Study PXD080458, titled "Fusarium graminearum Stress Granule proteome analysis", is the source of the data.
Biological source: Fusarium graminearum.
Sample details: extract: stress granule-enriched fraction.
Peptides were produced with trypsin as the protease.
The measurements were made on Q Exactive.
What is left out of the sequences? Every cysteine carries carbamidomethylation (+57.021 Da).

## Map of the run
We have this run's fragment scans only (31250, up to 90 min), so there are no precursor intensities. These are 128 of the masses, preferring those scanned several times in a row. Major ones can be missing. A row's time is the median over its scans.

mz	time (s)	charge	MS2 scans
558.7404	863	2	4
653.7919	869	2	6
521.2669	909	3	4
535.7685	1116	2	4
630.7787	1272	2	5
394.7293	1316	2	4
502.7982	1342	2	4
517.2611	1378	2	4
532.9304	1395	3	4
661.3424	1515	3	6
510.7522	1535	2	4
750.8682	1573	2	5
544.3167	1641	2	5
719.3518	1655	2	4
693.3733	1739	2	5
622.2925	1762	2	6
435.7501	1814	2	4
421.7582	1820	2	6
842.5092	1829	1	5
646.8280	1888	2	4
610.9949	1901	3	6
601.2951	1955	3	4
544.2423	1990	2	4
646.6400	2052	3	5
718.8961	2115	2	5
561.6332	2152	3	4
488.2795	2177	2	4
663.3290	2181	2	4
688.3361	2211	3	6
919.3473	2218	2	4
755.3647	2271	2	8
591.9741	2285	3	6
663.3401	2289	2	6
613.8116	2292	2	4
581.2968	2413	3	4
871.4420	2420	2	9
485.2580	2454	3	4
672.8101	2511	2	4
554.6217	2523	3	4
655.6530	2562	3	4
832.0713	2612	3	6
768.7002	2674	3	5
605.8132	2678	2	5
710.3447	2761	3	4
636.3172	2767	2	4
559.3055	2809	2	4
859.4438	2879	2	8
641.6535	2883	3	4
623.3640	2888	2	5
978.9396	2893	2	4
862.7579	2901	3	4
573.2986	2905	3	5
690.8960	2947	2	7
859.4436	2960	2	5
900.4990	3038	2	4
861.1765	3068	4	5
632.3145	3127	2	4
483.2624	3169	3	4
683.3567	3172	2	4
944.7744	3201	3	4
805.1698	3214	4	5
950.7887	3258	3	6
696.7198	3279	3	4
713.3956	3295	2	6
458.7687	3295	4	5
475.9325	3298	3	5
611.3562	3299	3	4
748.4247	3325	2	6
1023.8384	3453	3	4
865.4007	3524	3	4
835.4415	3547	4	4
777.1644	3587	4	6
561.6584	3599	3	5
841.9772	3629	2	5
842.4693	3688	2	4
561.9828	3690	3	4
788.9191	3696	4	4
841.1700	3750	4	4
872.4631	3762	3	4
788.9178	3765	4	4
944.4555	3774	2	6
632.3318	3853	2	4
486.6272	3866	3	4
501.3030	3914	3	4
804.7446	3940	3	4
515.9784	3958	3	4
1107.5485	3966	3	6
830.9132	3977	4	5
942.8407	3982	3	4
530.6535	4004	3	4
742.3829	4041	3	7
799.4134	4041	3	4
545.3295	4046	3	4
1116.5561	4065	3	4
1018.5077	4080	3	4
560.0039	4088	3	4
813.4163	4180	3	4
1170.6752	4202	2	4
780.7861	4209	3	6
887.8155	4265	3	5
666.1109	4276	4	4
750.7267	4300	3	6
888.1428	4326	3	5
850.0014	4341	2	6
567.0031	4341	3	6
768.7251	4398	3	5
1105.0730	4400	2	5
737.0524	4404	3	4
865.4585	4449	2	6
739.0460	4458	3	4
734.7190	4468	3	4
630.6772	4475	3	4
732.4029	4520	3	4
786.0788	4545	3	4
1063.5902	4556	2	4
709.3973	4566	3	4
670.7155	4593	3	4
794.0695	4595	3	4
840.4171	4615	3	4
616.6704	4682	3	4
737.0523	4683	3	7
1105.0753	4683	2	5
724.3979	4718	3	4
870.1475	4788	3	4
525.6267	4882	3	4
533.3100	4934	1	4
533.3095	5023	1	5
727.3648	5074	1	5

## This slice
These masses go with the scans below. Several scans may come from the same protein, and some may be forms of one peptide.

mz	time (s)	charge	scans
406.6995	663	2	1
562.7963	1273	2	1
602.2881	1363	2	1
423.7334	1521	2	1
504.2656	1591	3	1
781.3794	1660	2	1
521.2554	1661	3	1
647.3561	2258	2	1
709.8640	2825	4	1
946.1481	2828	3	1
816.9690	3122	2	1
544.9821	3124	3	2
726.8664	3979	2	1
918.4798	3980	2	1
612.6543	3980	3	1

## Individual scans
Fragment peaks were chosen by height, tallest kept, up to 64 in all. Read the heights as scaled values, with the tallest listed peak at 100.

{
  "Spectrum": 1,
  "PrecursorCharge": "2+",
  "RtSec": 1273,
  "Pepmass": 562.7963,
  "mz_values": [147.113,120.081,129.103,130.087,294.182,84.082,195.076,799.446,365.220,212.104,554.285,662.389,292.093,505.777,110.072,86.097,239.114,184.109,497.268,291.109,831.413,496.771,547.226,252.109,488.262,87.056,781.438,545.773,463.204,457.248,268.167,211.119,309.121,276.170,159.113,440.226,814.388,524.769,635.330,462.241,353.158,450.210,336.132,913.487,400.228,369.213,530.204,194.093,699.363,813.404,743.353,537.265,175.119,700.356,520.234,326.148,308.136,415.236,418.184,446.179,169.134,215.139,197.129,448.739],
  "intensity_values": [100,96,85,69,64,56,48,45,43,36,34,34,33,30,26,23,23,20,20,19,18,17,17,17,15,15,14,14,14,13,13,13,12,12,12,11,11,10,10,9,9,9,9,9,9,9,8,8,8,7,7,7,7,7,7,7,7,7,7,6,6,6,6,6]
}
Possible identities: {"NPNHTPVAFK": "99%"}
Peak annotations: 84.082 = immonium K-NH3; 87.056 = a1; 110.072 = immonium H; 120.081 = immonium F; 129.103 = y1-H2O; 130.087 = y1-NH3; 147.113 = y1; 169.134 = int(PV-CO); 184.109 = a2; 194.093 = b2-H2O; 195.076 = b2-NH3; 197.129 = int(PV); 211.119 = int(HT-CO); 212.104 = b2; 239.114 = int(HT); 252.109 = int(NH); 268.167 = int(PVA); 276.170 = y2-H2O; 294.182 = y2; 308.136 = b3-H2O; 309.121 = b3-NH3; 326.148 = b3; 353.158 = int(NHT); 365.220 = y3; 369.213 = int(TPVA); 400.228 = y7^2; 415.236 = int(PVAF); 446.179 = b4-NH3; 448.739 = y8-NH3^2; 450.210 = int(PNHT); 457.248 = y8^2; 463.204 = b4; 496.771 = y9-H2O^2; 497.268 = y9-NH3^2; 505.777 = y9^2; 547.226 = b5-NH3; 554.285 = precursor-NH3^2; 662.389 = y6; 743.353 = b7-NH3; 781.438 = y7-H2O; 799.446 = y7; 813.404 = b8-H2O; 814.388 = b8-NH3; 831.413 = b8; 913.487 = y8

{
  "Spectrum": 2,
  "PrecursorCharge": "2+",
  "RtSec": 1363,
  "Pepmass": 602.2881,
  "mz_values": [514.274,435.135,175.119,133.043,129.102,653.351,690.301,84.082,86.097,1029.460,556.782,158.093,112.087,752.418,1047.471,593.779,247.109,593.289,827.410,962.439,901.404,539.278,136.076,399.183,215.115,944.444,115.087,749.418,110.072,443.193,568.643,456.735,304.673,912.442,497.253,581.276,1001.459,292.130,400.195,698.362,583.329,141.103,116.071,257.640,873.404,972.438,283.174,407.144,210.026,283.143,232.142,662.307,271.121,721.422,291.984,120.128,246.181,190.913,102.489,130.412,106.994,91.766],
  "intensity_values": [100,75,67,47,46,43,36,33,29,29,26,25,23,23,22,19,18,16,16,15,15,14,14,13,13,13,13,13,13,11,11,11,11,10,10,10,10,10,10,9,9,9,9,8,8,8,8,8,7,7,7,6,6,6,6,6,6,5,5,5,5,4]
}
Possible identities: {"[Gln->pyro-Glu]-QYCVRPNAGR": "99%"}
Peak annotations: 112.087 = immonium R-NH3; 133.043 = immonium C(cam); 136.076 = immonium Y; 158.093 = y1-NH3; 175.119 = y1; 215.115 = y2-NH3; 232.142 = y2; 247.109 = a2; 257.640 = y5^2; 283.143 = int(PNA); 400.195 = y4-NH3; 407.144 = a3; 435.135 = b3; 497.253 = y5-NH3; 514.274 = y5; 593.289 = precursor-H2O^2; 593.779 = precursor-NH3^2; 653.351 = y6-NH3; 662.307 = a5; 690.301 = b5; 752.418 = y7-NH3; 873.404 = a7; 901.404 = b7; 912.442 = y8-NH3; 944.444 = a8; 972.438 = b8; 1001.459 = a9; 1029.460 = b9

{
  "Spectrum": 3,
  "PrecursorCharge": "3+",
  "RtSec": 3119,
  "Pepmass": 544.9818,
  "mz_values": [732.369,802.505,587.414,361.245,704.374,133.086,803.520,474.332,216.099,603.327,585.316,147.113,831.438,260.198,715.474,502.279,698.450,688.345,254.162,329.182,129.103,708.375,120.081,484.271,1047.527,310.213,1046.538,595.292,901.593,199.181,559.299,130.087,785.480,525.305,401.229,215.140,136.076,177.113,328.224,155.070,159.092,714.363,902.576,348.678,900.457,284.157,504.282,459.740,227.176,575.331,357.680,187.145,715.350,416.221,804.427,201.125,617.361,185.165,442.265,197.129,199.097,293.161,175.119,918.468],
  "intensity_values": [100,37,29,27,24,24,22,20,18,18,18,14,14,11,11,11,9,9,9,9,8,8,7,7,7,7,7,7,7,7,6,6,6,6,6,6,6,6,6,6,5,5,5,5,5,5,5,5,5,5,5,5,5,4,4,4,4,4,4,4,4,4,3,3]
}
Possible identities: {"RPFTTEVSQILTLK": "99%"}
Peak annotations: 120.081 = immonium F; 129.103 = y1-H2O; 130.087 = y1-NH3; 147.113 = y1; 187.145 = int(LT-CO); 197.129 = int(LT-H2O); 199.181 = int(IL-CO); 215.140 = int(LT); 216.099 = int(SQ); 227.176 = int(IL); 254.162 = b2; 260.198 = y2; 293.161 = b5-H2O^2; 310.213 = int(ILT-H2O); 328.224 = int(ILT); 329.182 = int(SQI); 357.680 = b6-H2O^2; 361.245 = y3; 401.229 = b3; 416.221 = b7^2; 442.265 = int(SQIL); 459.740 = b8^2; 474.332 = y4; 484.271 = b4-H2O; 502.279 = b4; 575.331 = a5; 585.316 = b5-H2O; 587.414 = y5; 603.327 = b5; 698.450 = y6-NH3; 704.374 = a6; 714.363 = b6-H2O; 715.350 = b6-NH3; 715.474 = y6; 732.369 = b6; 785.480 = y7-NH3; 802.505 = y7; 831.438 = b7; 900.457 = b8-H2O; 918.468 = b8; 1046.538 = b9

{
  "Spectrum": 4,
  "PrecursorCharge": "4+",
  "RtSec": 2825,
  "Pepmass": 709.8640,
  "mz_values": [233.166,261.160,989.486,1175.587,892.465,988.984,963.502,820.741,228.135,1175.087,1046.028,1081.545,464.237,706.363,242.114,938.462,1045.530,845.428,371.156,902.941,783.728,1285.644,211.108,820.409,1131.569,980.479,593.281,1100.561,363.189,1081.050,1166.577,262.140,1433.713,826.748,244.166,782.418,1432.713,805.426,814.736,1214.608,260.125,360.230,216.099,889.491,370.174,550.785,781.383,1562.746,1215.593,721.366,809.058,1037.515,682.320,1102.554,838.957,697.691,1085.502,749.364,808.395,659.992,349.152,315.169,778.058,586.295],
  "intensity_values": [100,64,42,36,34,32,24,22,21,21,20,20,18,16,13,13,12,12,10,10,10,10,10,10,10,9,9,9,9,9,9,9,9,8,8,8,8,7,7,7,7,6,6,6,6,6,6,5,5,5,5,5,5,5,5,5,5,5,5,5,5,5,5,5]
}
Possible identities: {"FLVQSTAITADKEFANHASVLETTDK": "99%"}
Peak annotations: 216.099 = int(QS); 228.135 = int(VQ); 233.166 = a2; 242.114 = int(STA-H2O); 260.125 = int(STA); 261.160 = b2; 262.140 = y2; 315.169 = int(VQS); 360.230 = b3; 363.189 = y3; 464.237 = y4; 550.785 = y10^2; 593.281 = y5; 706.363 = y6; 781.383 = y14^2; 783.728 = y22^3; 805.426 = y7; 845.428 = y15^2; 892.465 = y8; 902.941 = y16^2; 938.462 = y17^2; 963.502 = y9; 980.479 = y18-NH3^2; 988.984 = y18^2; 989.486 = y18^2+i; 1045.530 = y19^2; 1046.028 = y19^2+i; 1081.050 = y20^2; 1081.545 = y20^2+i; 1100.561 = y10; 1131.569 = y21^2; 1166.577 = y22-NH3^2; 1175.087 = y22^2; 1175.587 = y22^2+i; 1214.608 = y11; 1285.644 = y12; 1432.713 = y13; 1433.713 = y13+i

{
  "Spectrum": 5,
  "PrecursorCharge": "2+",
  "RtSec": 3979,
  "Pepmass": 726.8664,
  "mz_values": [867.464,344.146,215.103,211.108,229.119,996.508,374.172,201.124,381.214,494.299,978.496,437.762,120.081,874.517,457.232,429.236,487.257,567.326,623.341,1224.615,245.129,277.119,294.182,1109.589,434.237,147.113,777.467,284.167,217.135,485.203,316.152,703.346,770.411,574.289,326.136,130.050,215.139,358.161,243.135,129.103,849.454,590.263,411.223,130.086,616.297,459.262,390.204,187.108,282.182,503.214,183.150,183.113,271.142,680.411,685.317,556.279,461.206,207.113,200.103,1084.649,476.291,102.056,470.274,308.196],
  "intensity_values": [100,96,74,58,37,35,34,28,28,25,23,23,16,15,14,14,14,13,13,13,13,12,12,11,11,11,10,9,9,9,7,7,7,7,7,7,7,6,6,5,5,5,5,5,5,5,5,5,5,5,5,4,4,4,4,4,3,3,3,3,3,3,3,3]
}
Possible identities: {"[Acetyl]-SVDIEPFELSFK": "99%"}
Peak annotations: 102.056 = a1; 120.081 = immonium F; 129.103 = y1-H2O; 130.050 = b1; 130.086 = y1-NH3; 147.113 = y1; 187.108 = int(VD-CO); 201.124 = a2; 211.108 = b2-H2O; 215.103 = int(VD); 215.139 = int(IE-CO); 217.135 = int(PF-CO); 229.119 = b2; 243.135 = int(IE); 245.129 = int(PF); 277.119 = int(FE); 294.182 = y2; 316.152 = a3; 326.136 = b3-H2O; 344.146 = b3; 358.161 = int(DIE); 374.172 = int(EPF); 381.214 = y3; 390.204 = int(FEL); 429.236 = a4; 434.237 = y7^2; 457.232 = b4; 476.291 = y4-H2O; 487.257 = int(IEPF); 494.299 = y4; 503.214 = int(EPFE); 574.289 = int(PFELS); 623.341 = y5; 770.411 = y6; 849.454 = y7-H2O; 867.464 = y7; 978.496 = y8-H2O; 996.508 = y8; 1109.589 = y9; 1224.615 = y10
Likely co-fragmented peptide: AQALALQGLIDPLPPLPPPTR (3+, m/z 726.76): 200.103 = b2; 271.142 = b3; 470.274 = y4; 567.326 = y5; 680.411 = y6; 777.467 = y7; 874.517 = y8; 1084.649 = y10

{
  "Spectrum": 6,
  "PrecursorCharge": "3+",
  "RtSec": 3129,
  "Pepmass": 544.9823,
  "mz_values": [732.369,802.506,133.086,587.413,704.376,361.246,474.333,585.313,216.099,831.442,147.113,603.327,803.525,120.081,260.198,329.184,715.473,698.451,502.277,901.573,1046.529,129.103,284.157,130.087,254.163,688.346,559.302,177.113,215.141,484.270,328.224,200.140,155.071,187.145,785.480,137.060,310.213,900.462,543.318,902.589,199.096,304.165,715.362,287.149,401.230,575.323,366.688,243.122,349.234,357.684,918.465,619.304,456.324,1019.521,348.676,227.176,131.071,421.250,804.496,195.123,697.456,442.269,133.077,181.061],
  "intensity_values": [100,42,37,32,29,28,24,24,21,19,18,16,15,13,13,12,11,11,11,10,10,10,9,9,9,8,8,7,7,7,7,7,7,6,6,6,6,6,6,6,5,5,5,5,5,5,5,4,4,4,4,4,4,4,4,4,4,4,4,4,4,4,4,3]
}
Same precursor as scan 3 and at about the same time. The peaks in common include that scan's b9, y1, y2, y3, y4, y5, y6 and y7.
Possible identities: {"RPFTTEVSQILTLK": "99%"}
Peak annotations: 120.081 = immonium F; 129.103 = y1-H2O; 130.087 = y1-NH3; 147.113 = y1; 187.145 = int(LT-CO); 215.141 = int(LT); 216.099 = int(SQ); 227.176 = int(IL); 254.163 = b2; 260.198 = y2; 310.213 = int(ILT-H2O); 328.224 = int(ILT); 329.184 = int(SQI); 349.234 = y6-H2O^2; 357.684 = b6-H2O^2; 361.246 = y3; 366.688 = b6^2; 401.230 = b3; 442.269 = int(SQIL); 456.324 = y4-H2O; 474.333 = y4; 484.270 = b4-H2O; 502.277 = b4; 585.313 = b5-H2O; 587.413 = y5; 603.327 = b5; 697.456 = y6-H2O; 698.451 = y6-NH3; 704.376 = a6; 715.473 = y6; 732.369 = b6; 785.480 = y7-NH3; 802.506 = y7; 831.442 = b7; 900.462 = b8-H2O; 901.573 = y8; 918.465 = b8; 1046.529 = b9

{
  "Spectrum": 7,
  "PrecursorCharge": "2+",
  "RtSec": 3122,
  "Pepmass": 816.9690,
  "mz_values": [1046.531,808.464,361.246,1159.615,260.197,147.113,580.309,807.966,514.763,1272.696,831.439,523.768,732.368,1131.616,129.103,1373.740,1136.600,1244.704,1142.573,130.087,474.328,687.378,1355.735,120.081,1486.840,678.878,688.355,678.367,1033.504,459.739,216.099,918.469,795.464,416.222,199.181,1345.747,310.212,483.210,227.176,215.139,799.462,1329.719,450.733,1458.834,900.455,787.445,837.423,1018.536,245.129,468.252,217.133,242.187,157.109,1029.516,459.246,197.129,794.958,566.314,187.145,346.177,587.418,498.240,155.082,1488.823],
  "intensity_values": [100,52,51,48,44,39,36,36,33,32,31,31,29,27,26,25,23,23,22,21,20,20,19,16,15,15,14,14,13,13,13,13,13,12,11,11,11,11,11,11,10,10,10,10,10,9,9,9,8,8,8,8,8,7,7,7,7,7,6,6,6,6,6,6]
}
Same neutral mass as scan 3, at another charge and at about the same time. The peaks in common include scan 3's b8, b8^2, b9, y1, y2, y3, y4 and y5.
Possible identities: {"RPFTTEVSQILTLK": "99%"}
Peak annotations: 120.081 = immonium F; 129.103 = y1-H2O; 130.087 = y1-NH3; 147.113 = y1; 187.145 = int(LT-CO); 197.129 = int(LT-H2O); 199.181 = int(IL-CO); 215.139 = int(LT); 216.099 = int(SQ); 217.133 = int(PF-CO); 227.176 = int(IL); 242.187 = y2-H2O; 245.129 = int(PF); 260.197 = y2; 346.177 = int(PFT); 361.246 = y3; 416.222 = b7^2; 450.733 = b8-H2O^2; 459.739 = b8^2; 474.328 = y4; 514.763 = b9-H2O^2; 523.768 = b9^2; 580.309 = b10^2; 587.418 = y5; 678.367 = b12-H2O^2; 687.378 = b12^2; 732.368 = b6; 807.966 = precursor-H2O^2; 808.464 = precursor-NH3^2; 831.439 = b7; 900.455 = b8-H2O; 918.469 = b8; 1018.536 = a9; 1046.531 = b9; 1131.616 = a10; 1159.615 = b10; 1244.704 = a11; 1272.696 = b11; 1345.747 = a12; 1355.735 = b12-H2O; 1373.740 = b12; 1458.834 = y13-H2O; 1486.840 = b13

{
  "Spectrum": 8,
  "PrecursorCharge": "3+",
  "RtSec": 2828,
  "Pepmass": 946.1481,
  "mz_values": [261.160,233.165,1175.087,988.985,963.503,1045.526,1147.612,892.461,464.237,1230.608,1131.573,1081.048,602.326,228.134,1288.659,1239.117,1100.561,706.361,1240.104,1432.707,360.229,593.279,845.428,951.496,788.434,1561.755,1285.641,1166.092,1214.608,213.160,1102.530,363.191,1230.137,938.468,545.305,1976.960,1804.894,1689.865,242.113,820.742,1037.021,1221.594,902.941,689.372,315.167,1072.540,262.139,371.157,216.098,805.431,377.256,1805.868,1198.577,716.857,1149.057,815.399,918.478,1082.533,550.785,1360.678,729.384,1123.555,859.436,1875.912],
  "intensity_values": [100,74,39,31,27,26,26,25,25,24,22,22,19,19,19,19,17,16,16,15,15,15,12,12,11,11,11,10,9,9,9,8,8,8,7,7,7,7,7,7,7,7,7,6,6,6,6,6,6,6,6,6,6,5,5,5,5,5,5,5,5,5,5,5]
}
The same neutral mass as scan 4, at another charge and at about the same time. Recurring here: scan 4's y15^2, y16^2, y17^2, y18^2, y19^2, y20^2, y21^2 and y22^2.
Possible identities: {"FLVQSTAITADKEFANHASVLETTDK": "99%"}
Peak annotations: 213.160 = int(LV); 216.098 = int(QS); 228.134 = int(VQ); 233.165 = a2; 261.160 = b2; 262.139 = y2; 315.167 = int(VQS); 360.229 = b3; 363.191 = y3; 464.237 = y4; 550.785 = y10^2; 593.279 = y5; 706.361 = y6; 716.857 = y13^2; 805.431 = y7; 845.428 = y15^2; 859.436 = y24^3; 892.461 = y8; 902.941 = y16^2; 938.468 = y17^2; 963.503 = y9; 988.985 = y18^2; 1037.021 = y19-NH3^2; 1045.526 = y19^2; 1072.540 = y20-NH3^2; 1081.048 = y20^2; 1100.561 = y10; 1131.573 = y21^2; 1147.612 = b11; 1166.092 = y22-H2O^2; 1175.087 = y22^2; 1214.608 = y11; 1230.608 = y23-NH3^2; 1239.117 = y23^2; 1285.641 = y12; 1288.659 = y24^2; 1432.707 = y13; 1561.755 = y14; 1689.865 = y15; 1804.894 = y16; 1875.912 = y17; 1976.960 = y18

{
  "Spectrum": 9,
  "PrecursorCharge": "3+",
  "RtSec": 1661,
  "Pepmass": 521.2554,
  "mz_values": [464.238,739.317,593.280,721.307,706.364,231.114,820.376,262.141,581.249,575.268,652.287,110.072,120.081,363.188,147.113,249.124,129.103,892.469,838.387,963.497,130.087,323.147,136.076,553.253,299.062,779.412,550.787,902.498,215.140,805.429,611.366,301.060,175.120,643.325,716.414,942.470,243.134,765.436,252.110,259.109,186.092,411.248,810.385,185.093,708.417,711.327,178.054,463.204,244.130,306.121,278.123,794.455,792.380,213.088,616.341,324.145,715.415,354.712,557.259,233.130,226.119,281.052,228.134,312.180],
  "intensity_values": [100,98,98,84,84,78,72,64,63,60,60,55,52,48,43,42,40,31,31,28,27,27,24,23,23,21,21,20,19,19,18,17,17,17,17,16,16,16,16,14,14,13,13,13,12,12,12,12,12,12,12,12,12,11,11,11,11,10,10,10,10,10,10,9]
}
Compared with scan 8, the neutral mass is about 1274.68 Da lighter. Shared peaks include that scan's y3, y4, y5, y6, y7, y8, y9 and y10^2.
Possible identities: {"EFANHASVLETTDK": "99%"}
Peak annotations: 110.072 = immonium H; 120.081 = immonium F; 129.103 = y1-H2O; 130.087 = y1-NH3; 147.113 = y1; 215.140 = int(LE-CO); 243.134 = int(LE); 244.130 = y2-H2O; 249.124 = a2; 252.110 = int(NH); 259.109 = b2-H2O; 262.141 = y2; 323.147 = int(ANH); 363.188 = y3; 464.238 = y4; 550.787 = y10^2; 575.268 = y5-H2O; 581.249 = b5-H2O; 593.280 = y5; 643.325 = y12^2; 652.287 = b6-H2O; 706.364 = y6; 739.317 = b7-H2O; 805.429 = y7; 838.387 = b8-H2O; 892.469 = y8; 963.497 = y9

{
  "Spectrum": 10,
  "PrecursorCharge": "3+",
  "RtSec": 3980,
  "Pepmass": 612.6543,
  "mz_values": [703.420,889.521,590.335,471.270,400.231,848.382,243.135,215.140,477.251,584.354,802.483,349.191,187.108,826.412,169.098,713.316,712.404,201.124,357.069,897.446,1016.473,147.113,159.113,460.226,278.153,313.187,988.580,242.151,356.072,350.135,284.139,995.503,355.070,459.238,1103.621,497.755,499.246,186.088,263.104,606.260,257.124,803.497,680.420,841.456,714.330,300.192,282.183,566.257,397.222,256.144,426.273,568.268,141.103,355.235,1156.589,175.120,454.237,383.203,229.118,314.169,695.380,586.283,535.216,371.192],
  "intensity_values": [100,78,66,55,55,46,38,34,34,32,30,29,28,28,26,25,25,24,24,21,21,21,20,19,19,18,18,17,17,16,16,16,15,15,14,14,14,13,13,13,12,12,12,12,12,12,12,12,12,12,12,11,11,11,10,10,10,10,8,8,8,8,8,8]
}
Possible identities: {"IEAGQSFDVSVLLQAMK": "99%"}
Peak annotations: 147.113 = y1; 159.113 = int(VS-CO); 169.098 = int(VS-H2O); 186.088 = int(GQ); 187.108 = int(VS); 215.140 = a2; 242.151 = int(LQ); 243.135 = b2; 257.124 = int(AGQ); 263.104 = int(FD); 278.153 = y2; 282.183 = int(SVL-H2O); 300.192 = int(SVL); 313.187 = int(LQA); 314.169 = b3; 349.191 = y3; 350.135 = int(SFD); 355.235 = int(LLQ); 371.192 = b4; 426.273 = int(LLQA); 459.238 = y4-H2O; 460.226 = y4-NH3; 477.251 = y4; 499.246 = b5; 568.268 = b6-H2O; 586.283 = b6; 590.335 = y5; 703.420 = y6; 802.483 = y7; 848.382 = b8; 889.521 = y8; 988.580 = y9; 1016.473 = b10-H2O; 1103.621 = y10
Likely co-fragmented peptide: LGLPWISEVEQIAPQR (3+, m/z 612.67): 175.120 = y1; 400.231 = y3; 471.270 = y4; 584.354 = y5; 841.456 = y7

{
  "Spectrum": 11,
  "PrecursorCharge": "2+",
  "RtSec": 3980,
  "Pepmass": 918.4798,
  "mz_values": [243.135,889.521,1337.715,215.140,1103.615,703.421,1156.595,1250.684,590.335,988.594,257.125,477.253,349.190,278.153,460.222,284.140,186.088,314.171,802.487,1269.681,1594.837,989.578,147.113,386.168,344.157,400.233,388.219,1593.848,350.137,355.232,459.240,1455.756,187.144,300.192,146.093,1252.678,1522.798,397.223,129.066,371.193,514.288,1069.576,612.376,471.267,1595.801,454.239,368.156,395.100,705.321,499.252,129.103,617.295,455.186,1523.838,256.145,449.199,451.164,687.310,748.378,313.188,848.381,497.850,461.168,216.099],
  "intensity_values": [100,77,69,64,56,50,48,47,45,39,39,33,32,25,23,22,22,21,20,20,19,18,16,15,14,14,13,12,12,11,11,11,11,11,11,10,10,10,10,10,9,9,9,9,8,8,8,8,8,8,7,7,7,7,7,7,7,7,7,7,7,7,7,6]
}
Same neutral mass as scan 10, in a different charge state and at about the same time. The peaks in common include that scan's y3, y4, y5, y6, y7, y8, y9 and y10.
Possible identities: {"IEAGQSFDVSVLLQAMK": "99%"}
Peak annotations: 129.066 = int(AG); 129.103 = y1-H2O; 147.113 = y1; 186.088 = int(GQ); 215.140 = a2; 216.099 = int(QS); 243.135 = b2; 257.125 = int(AGQ); 278.153 = y2; 300.192 = int(SVL); 313.188 = int(LQA); 314.171 = b3; 344.157 = int(AGQS); 349.190 = y3; 350.137 = int(SFD); 355.232 = int(LLQ); 371.193 = b4; 386.168 = int(EAGQ); 459.240 = y4-H2O; 460.222 = y4-NH3; 477.253 = y4; 499.252 = b5; 590.335 = y5; 703.421 = y6; 802.487 = y7; 848.381 = b8; 889.521 = y8; 988.594 = y9; 1103.615 = y10; 1250.684 = y11; 1337.715 = y12; 1522.798 = y14; 1593.848 = y15; 1594.837 = y15+i

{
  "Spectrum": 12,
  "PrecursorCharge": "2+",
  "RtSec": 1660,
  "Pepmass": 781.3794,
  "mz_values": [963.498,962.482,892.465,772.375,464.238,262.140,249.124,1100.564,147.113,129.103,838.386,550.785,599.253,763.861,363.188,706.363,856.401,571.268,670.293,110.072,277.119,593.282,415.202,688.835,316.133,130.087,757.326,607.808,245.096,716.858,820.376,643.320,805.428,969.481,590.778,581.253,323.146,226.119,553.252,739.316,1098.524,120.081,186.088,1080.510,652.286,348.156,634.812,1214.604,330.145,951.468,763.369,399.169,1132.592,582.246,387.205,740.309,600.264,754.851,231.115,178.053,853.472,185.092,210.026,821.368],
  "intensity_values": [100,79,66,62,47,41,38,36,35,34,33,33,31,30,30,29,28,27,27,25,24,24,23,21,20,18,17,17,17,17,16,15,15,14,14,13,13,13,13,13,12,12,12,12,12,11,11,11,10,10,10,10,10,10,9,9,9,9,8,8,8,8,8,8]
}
Same neutral mass as scan 9, in a different charge state and at about the same time. Recurring here: that scan's y4, y5, y6, y7, y8, y9, y10^2 and y12^2.
Possible identities: {"EFANHASVLETTDK": "99%"}
Peak annotations: 110.072 = immonium H; 120.081 = immonium F; 129.103 = y1-H2O; 130.087 = y1-NH3; 147.113 = y1; 186.088 = int(AN); 249.124 = a2; 262.140 = y2; 277.119 = b2; 323.146 = int(ANH); 330.145 = b3-H2O; 348.156 = b3; 363.188 = y3; 464.238 = y4; 550.785 = y10^2; 581.253 = b5-H2O; 593.282 = y5; 599.253 = b5; 607.808 = y11^2; 634.812 = y12-NH3^2; 643.320 = y12^2; 652.286 = b6-H2O; 670.293 = b6; 706.363 = y6; 716.858 = y13^2; 739.316 = b7-H2O; 757.326 = b7; 772.375 = precursor-H2O^2; 805.428 = y7; 838.386 = b8-H2O; 856.401 = b8; 892.465 = y8; 951.468 = b9-H2O; 963.498 = y9; 969.481 = b9; 1080.510 = b10-H2O; 1098.524 = b10; 1100.564 = y10; 1214.604 = y11

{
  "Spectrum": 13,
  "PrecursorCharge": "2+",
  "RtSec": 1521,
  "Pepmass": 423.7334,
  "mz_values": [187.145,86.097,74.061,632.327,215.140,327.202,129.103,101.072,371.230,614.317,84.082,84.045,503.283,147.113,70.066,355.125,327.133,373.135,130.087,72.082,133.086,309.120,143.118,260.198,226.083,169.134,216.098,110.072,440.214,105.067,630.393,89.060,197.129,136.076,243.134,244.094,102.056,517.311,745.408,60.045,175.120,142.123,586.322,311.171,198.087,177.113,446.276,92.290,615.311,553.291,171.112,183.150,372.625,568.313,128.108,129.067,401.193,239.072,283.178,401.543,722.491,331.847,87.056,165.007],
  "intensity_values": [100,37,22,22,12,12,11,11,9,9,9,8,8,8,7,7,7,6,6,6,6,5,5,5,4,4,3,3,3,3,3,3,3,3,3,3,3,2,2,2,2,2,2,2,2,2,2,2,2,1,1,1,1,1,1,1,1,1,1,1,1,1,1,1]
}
Possible identities: {"TIETSPAK": "60%", "another sequence or form": "40%"}
Peak annotations: 60.045 = immonium S; 70.066 = immonium P; 74.061 = a1; 84.045 = immonium E-H2O; 84.082 = immonium K-NH3; 86.097 = immonium L/I; 102.056 = immonium E; 129.103 = y1-H2O; 130.087 = y1-NH3; 147.113 = y1; 187.145 = a2; 197.129 = b2-H2O; 215.140 = b2; 243.134 = int(IE); 503.283 = y5; 614.317 = y6-H2O; 632.327 = y6; 745.408 = y7

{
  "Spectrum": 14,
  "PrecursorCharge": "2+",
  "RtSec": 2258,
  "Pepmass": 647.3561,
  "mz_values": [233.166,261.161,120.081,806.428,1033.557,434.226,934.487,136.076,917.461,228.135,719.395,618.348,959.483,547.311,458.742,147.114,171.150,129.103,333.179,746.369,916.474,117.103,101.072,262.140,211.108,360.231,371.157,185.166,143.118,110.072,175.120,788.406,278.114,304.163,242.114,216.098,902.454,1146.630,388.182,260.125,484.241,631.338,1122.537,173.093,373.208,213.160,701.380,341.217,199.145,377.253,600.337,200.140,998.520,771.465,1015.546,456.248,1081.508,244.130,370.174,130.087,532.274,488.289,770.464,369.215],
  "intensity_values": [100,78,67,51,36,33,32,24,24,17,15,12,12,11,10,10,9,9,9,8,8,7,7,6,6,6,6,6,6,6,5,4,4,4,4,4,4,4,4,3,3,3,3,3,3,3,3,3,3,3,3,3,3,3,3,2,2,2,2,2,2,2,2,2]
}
Compared with scan 8, the neutral mass is about 1542.72 Da lighter. Shared peaks include that scan's b2, b3 and y2. Moved by the same mass: scan 8's y17 to 333.179 (y3 here), y18 to 434.226 (y4 here).
Possible identities: {"FLVQSTAITADK": "99%"}
Peak annotations: 101.072 = immonium Q; 120.081 = immonium F; 129.103 = y1-H2O; 130.087 = y1-NH3; 147.114 = y1; 173.093 = int(TA); 185.166 = int(LV-CO); 200.140 = int(VQ-CO); 213.160 = int(LV); 216.098 = int(QS); 228.135 = int(VQ); 233.166 = a2; 242.114 = int(STA-H2O); 244.130 = y2-H2O; 260.125 = int(STA); 261.161 = b2; 262.140 = y2; 333.179 = y3; 341.217 = int(LVQ); 360.231 = b3; 373.208 = int(STAI); 388.182 = int(QSTA); 434.226 = y4; 458.742 = y9-H2O^2; 488.289 = b4; 547.311 = y5; 600.337 = y6-H2O; 618.348 = y6; 701.380 = y7-H2O; 719.395 = y7; 806.428 = y8; 916.474 = y9-H2O; 917.461 = y9-NH3; 934.487 = y9; 1015.546 = b10-NH3; 1033.557 = y10

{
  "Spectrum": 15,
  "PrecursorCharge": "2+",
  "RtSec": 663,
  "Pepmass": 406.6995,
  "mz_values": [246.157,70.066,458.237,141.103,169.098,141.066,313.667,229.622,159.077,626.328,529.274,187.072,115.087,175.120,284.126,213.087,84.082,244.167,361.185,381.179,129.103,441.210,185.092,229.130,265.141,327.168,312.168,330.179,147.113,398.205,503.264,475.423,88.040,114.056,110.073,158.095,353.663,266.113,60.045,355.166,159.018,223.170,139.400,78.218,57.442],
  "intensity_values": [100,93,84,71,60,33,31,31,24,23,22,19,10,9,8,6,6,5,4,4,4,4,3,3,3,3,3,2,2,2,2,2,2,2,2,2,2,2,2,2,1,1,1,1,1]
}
Possible identities: {"ADPAPDAR": "99%"}
Peak annotations: 70.066 = immonium P; 88.040 = immonium D; 141.103 = int(PA-CO); 158.095 = y1-NH3; 159.077 = a2; 169.098 = int(PA); 175.120 = y1; 185.092 = int(DP-CO); 187.072 = b2; 213.087 = int(DP); 229.130 = y2-NH3; 229.622 = y4^2; 246.157 = y2; 265.141 = y5^2; 266.113 = b3-H2O; 284.126 = b3; 313.667 = y6^2; 327.168 = a4; 355.166 = b4; 361.185 = y3; 381.179 = int(DPAP); 441.210 = y4-NH3; 458.237 = y4; 529.274 = y5; 626.328 = y6

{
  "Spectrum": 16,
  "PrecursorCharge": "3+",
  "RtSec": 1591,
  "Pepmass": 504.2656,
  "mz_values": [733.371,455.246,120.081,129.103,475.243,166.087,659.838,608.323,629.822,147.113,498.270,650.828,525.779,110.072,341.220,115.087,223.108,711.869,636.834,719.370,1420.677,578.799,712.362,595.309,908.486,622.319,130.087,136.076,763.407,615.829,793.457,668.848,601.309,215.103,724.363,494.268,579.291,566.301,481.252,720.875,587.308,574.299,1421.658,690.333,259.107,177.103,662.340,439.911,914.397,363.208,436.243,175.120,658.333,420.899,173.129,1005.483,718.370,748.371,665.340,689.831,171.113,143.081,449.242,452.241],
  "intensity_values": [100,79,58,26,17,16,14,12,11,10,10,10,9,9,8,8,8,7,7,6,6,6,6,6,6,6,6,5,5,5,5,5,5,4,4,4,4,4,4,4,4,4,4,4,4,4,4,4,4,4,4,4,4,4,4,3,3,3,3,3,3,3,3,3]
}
Possible identities: none found

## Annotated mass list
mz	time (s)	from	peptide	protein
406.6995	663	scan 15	ADPAPDAR	Uncharacterized protein (A0A2H3FJY9)
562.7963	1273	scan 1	NPNHTPVAFK	Uncharacterized protein (A0A2H3FJY9)
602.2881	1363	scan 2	[Gln->pyro-Glu]-QYCVRPNAGR	Uncharacterized protein (A0A2H3FJY9)
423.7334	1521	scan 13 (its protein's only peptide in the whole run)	TIETSPAK (uncertain)	aldehyde dehydrogenase (NAD(+)) (A0A8H3Q3V8), if the peptide is right (rests on one peptide)
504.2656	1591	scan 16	no label	-
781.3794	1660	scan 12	EFANHASVLETTDK	Uncharacterized protein (A0A2H3FJY9)
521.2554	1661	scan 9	EFANHASVLETTDK	Uncharacterized protein (A0A2H3FJY9)
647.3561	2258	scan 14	FLVQSTAITADK	Uncharacterized protein (A0A2H3FJY9)
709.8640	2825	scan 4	FLVQSTAITADKEFANHASVLETTDK	Uncharacterized protein (A0A2H3FJY9)
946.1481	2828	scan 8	FLVQSTAITADKEFANHASVLETTDK	Uncharacterized protein (A0A2H3FJY9)
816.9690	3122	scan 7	RPFTTEVSQILTLK	Uncharacterized protein (A0A2H3FJY9)
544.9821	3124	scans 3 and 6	RPFTTEVSQILTLK	Uncharacterized protein (A0A2H3FJY9)
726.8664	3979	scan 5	[Acetyl]-SVDIEPFELSFK	Uncharacterized protein (A0A2H3FJY9)
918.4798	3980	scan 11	IEAGQSFDVSVLLQAMK	Uncharacterized protein (A0A2H3FJY9)
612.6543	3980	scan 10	IEAGQSFDVSVLLQAMK	Uncharacterized protein (A0A2H3FJY9)

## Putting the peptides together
- Scans 1, 2, 3, 4, 5, 6, 7, 8, 9, 10, 11, 12, 14 and 15: 9 peptides of Uncharacterized protein (MDCFG202_LOCUS449328, A0A2H3FJY9, Gibberella zeae). These scans cover residues 2-37, 45-79 and 84-109 of its 287 residues.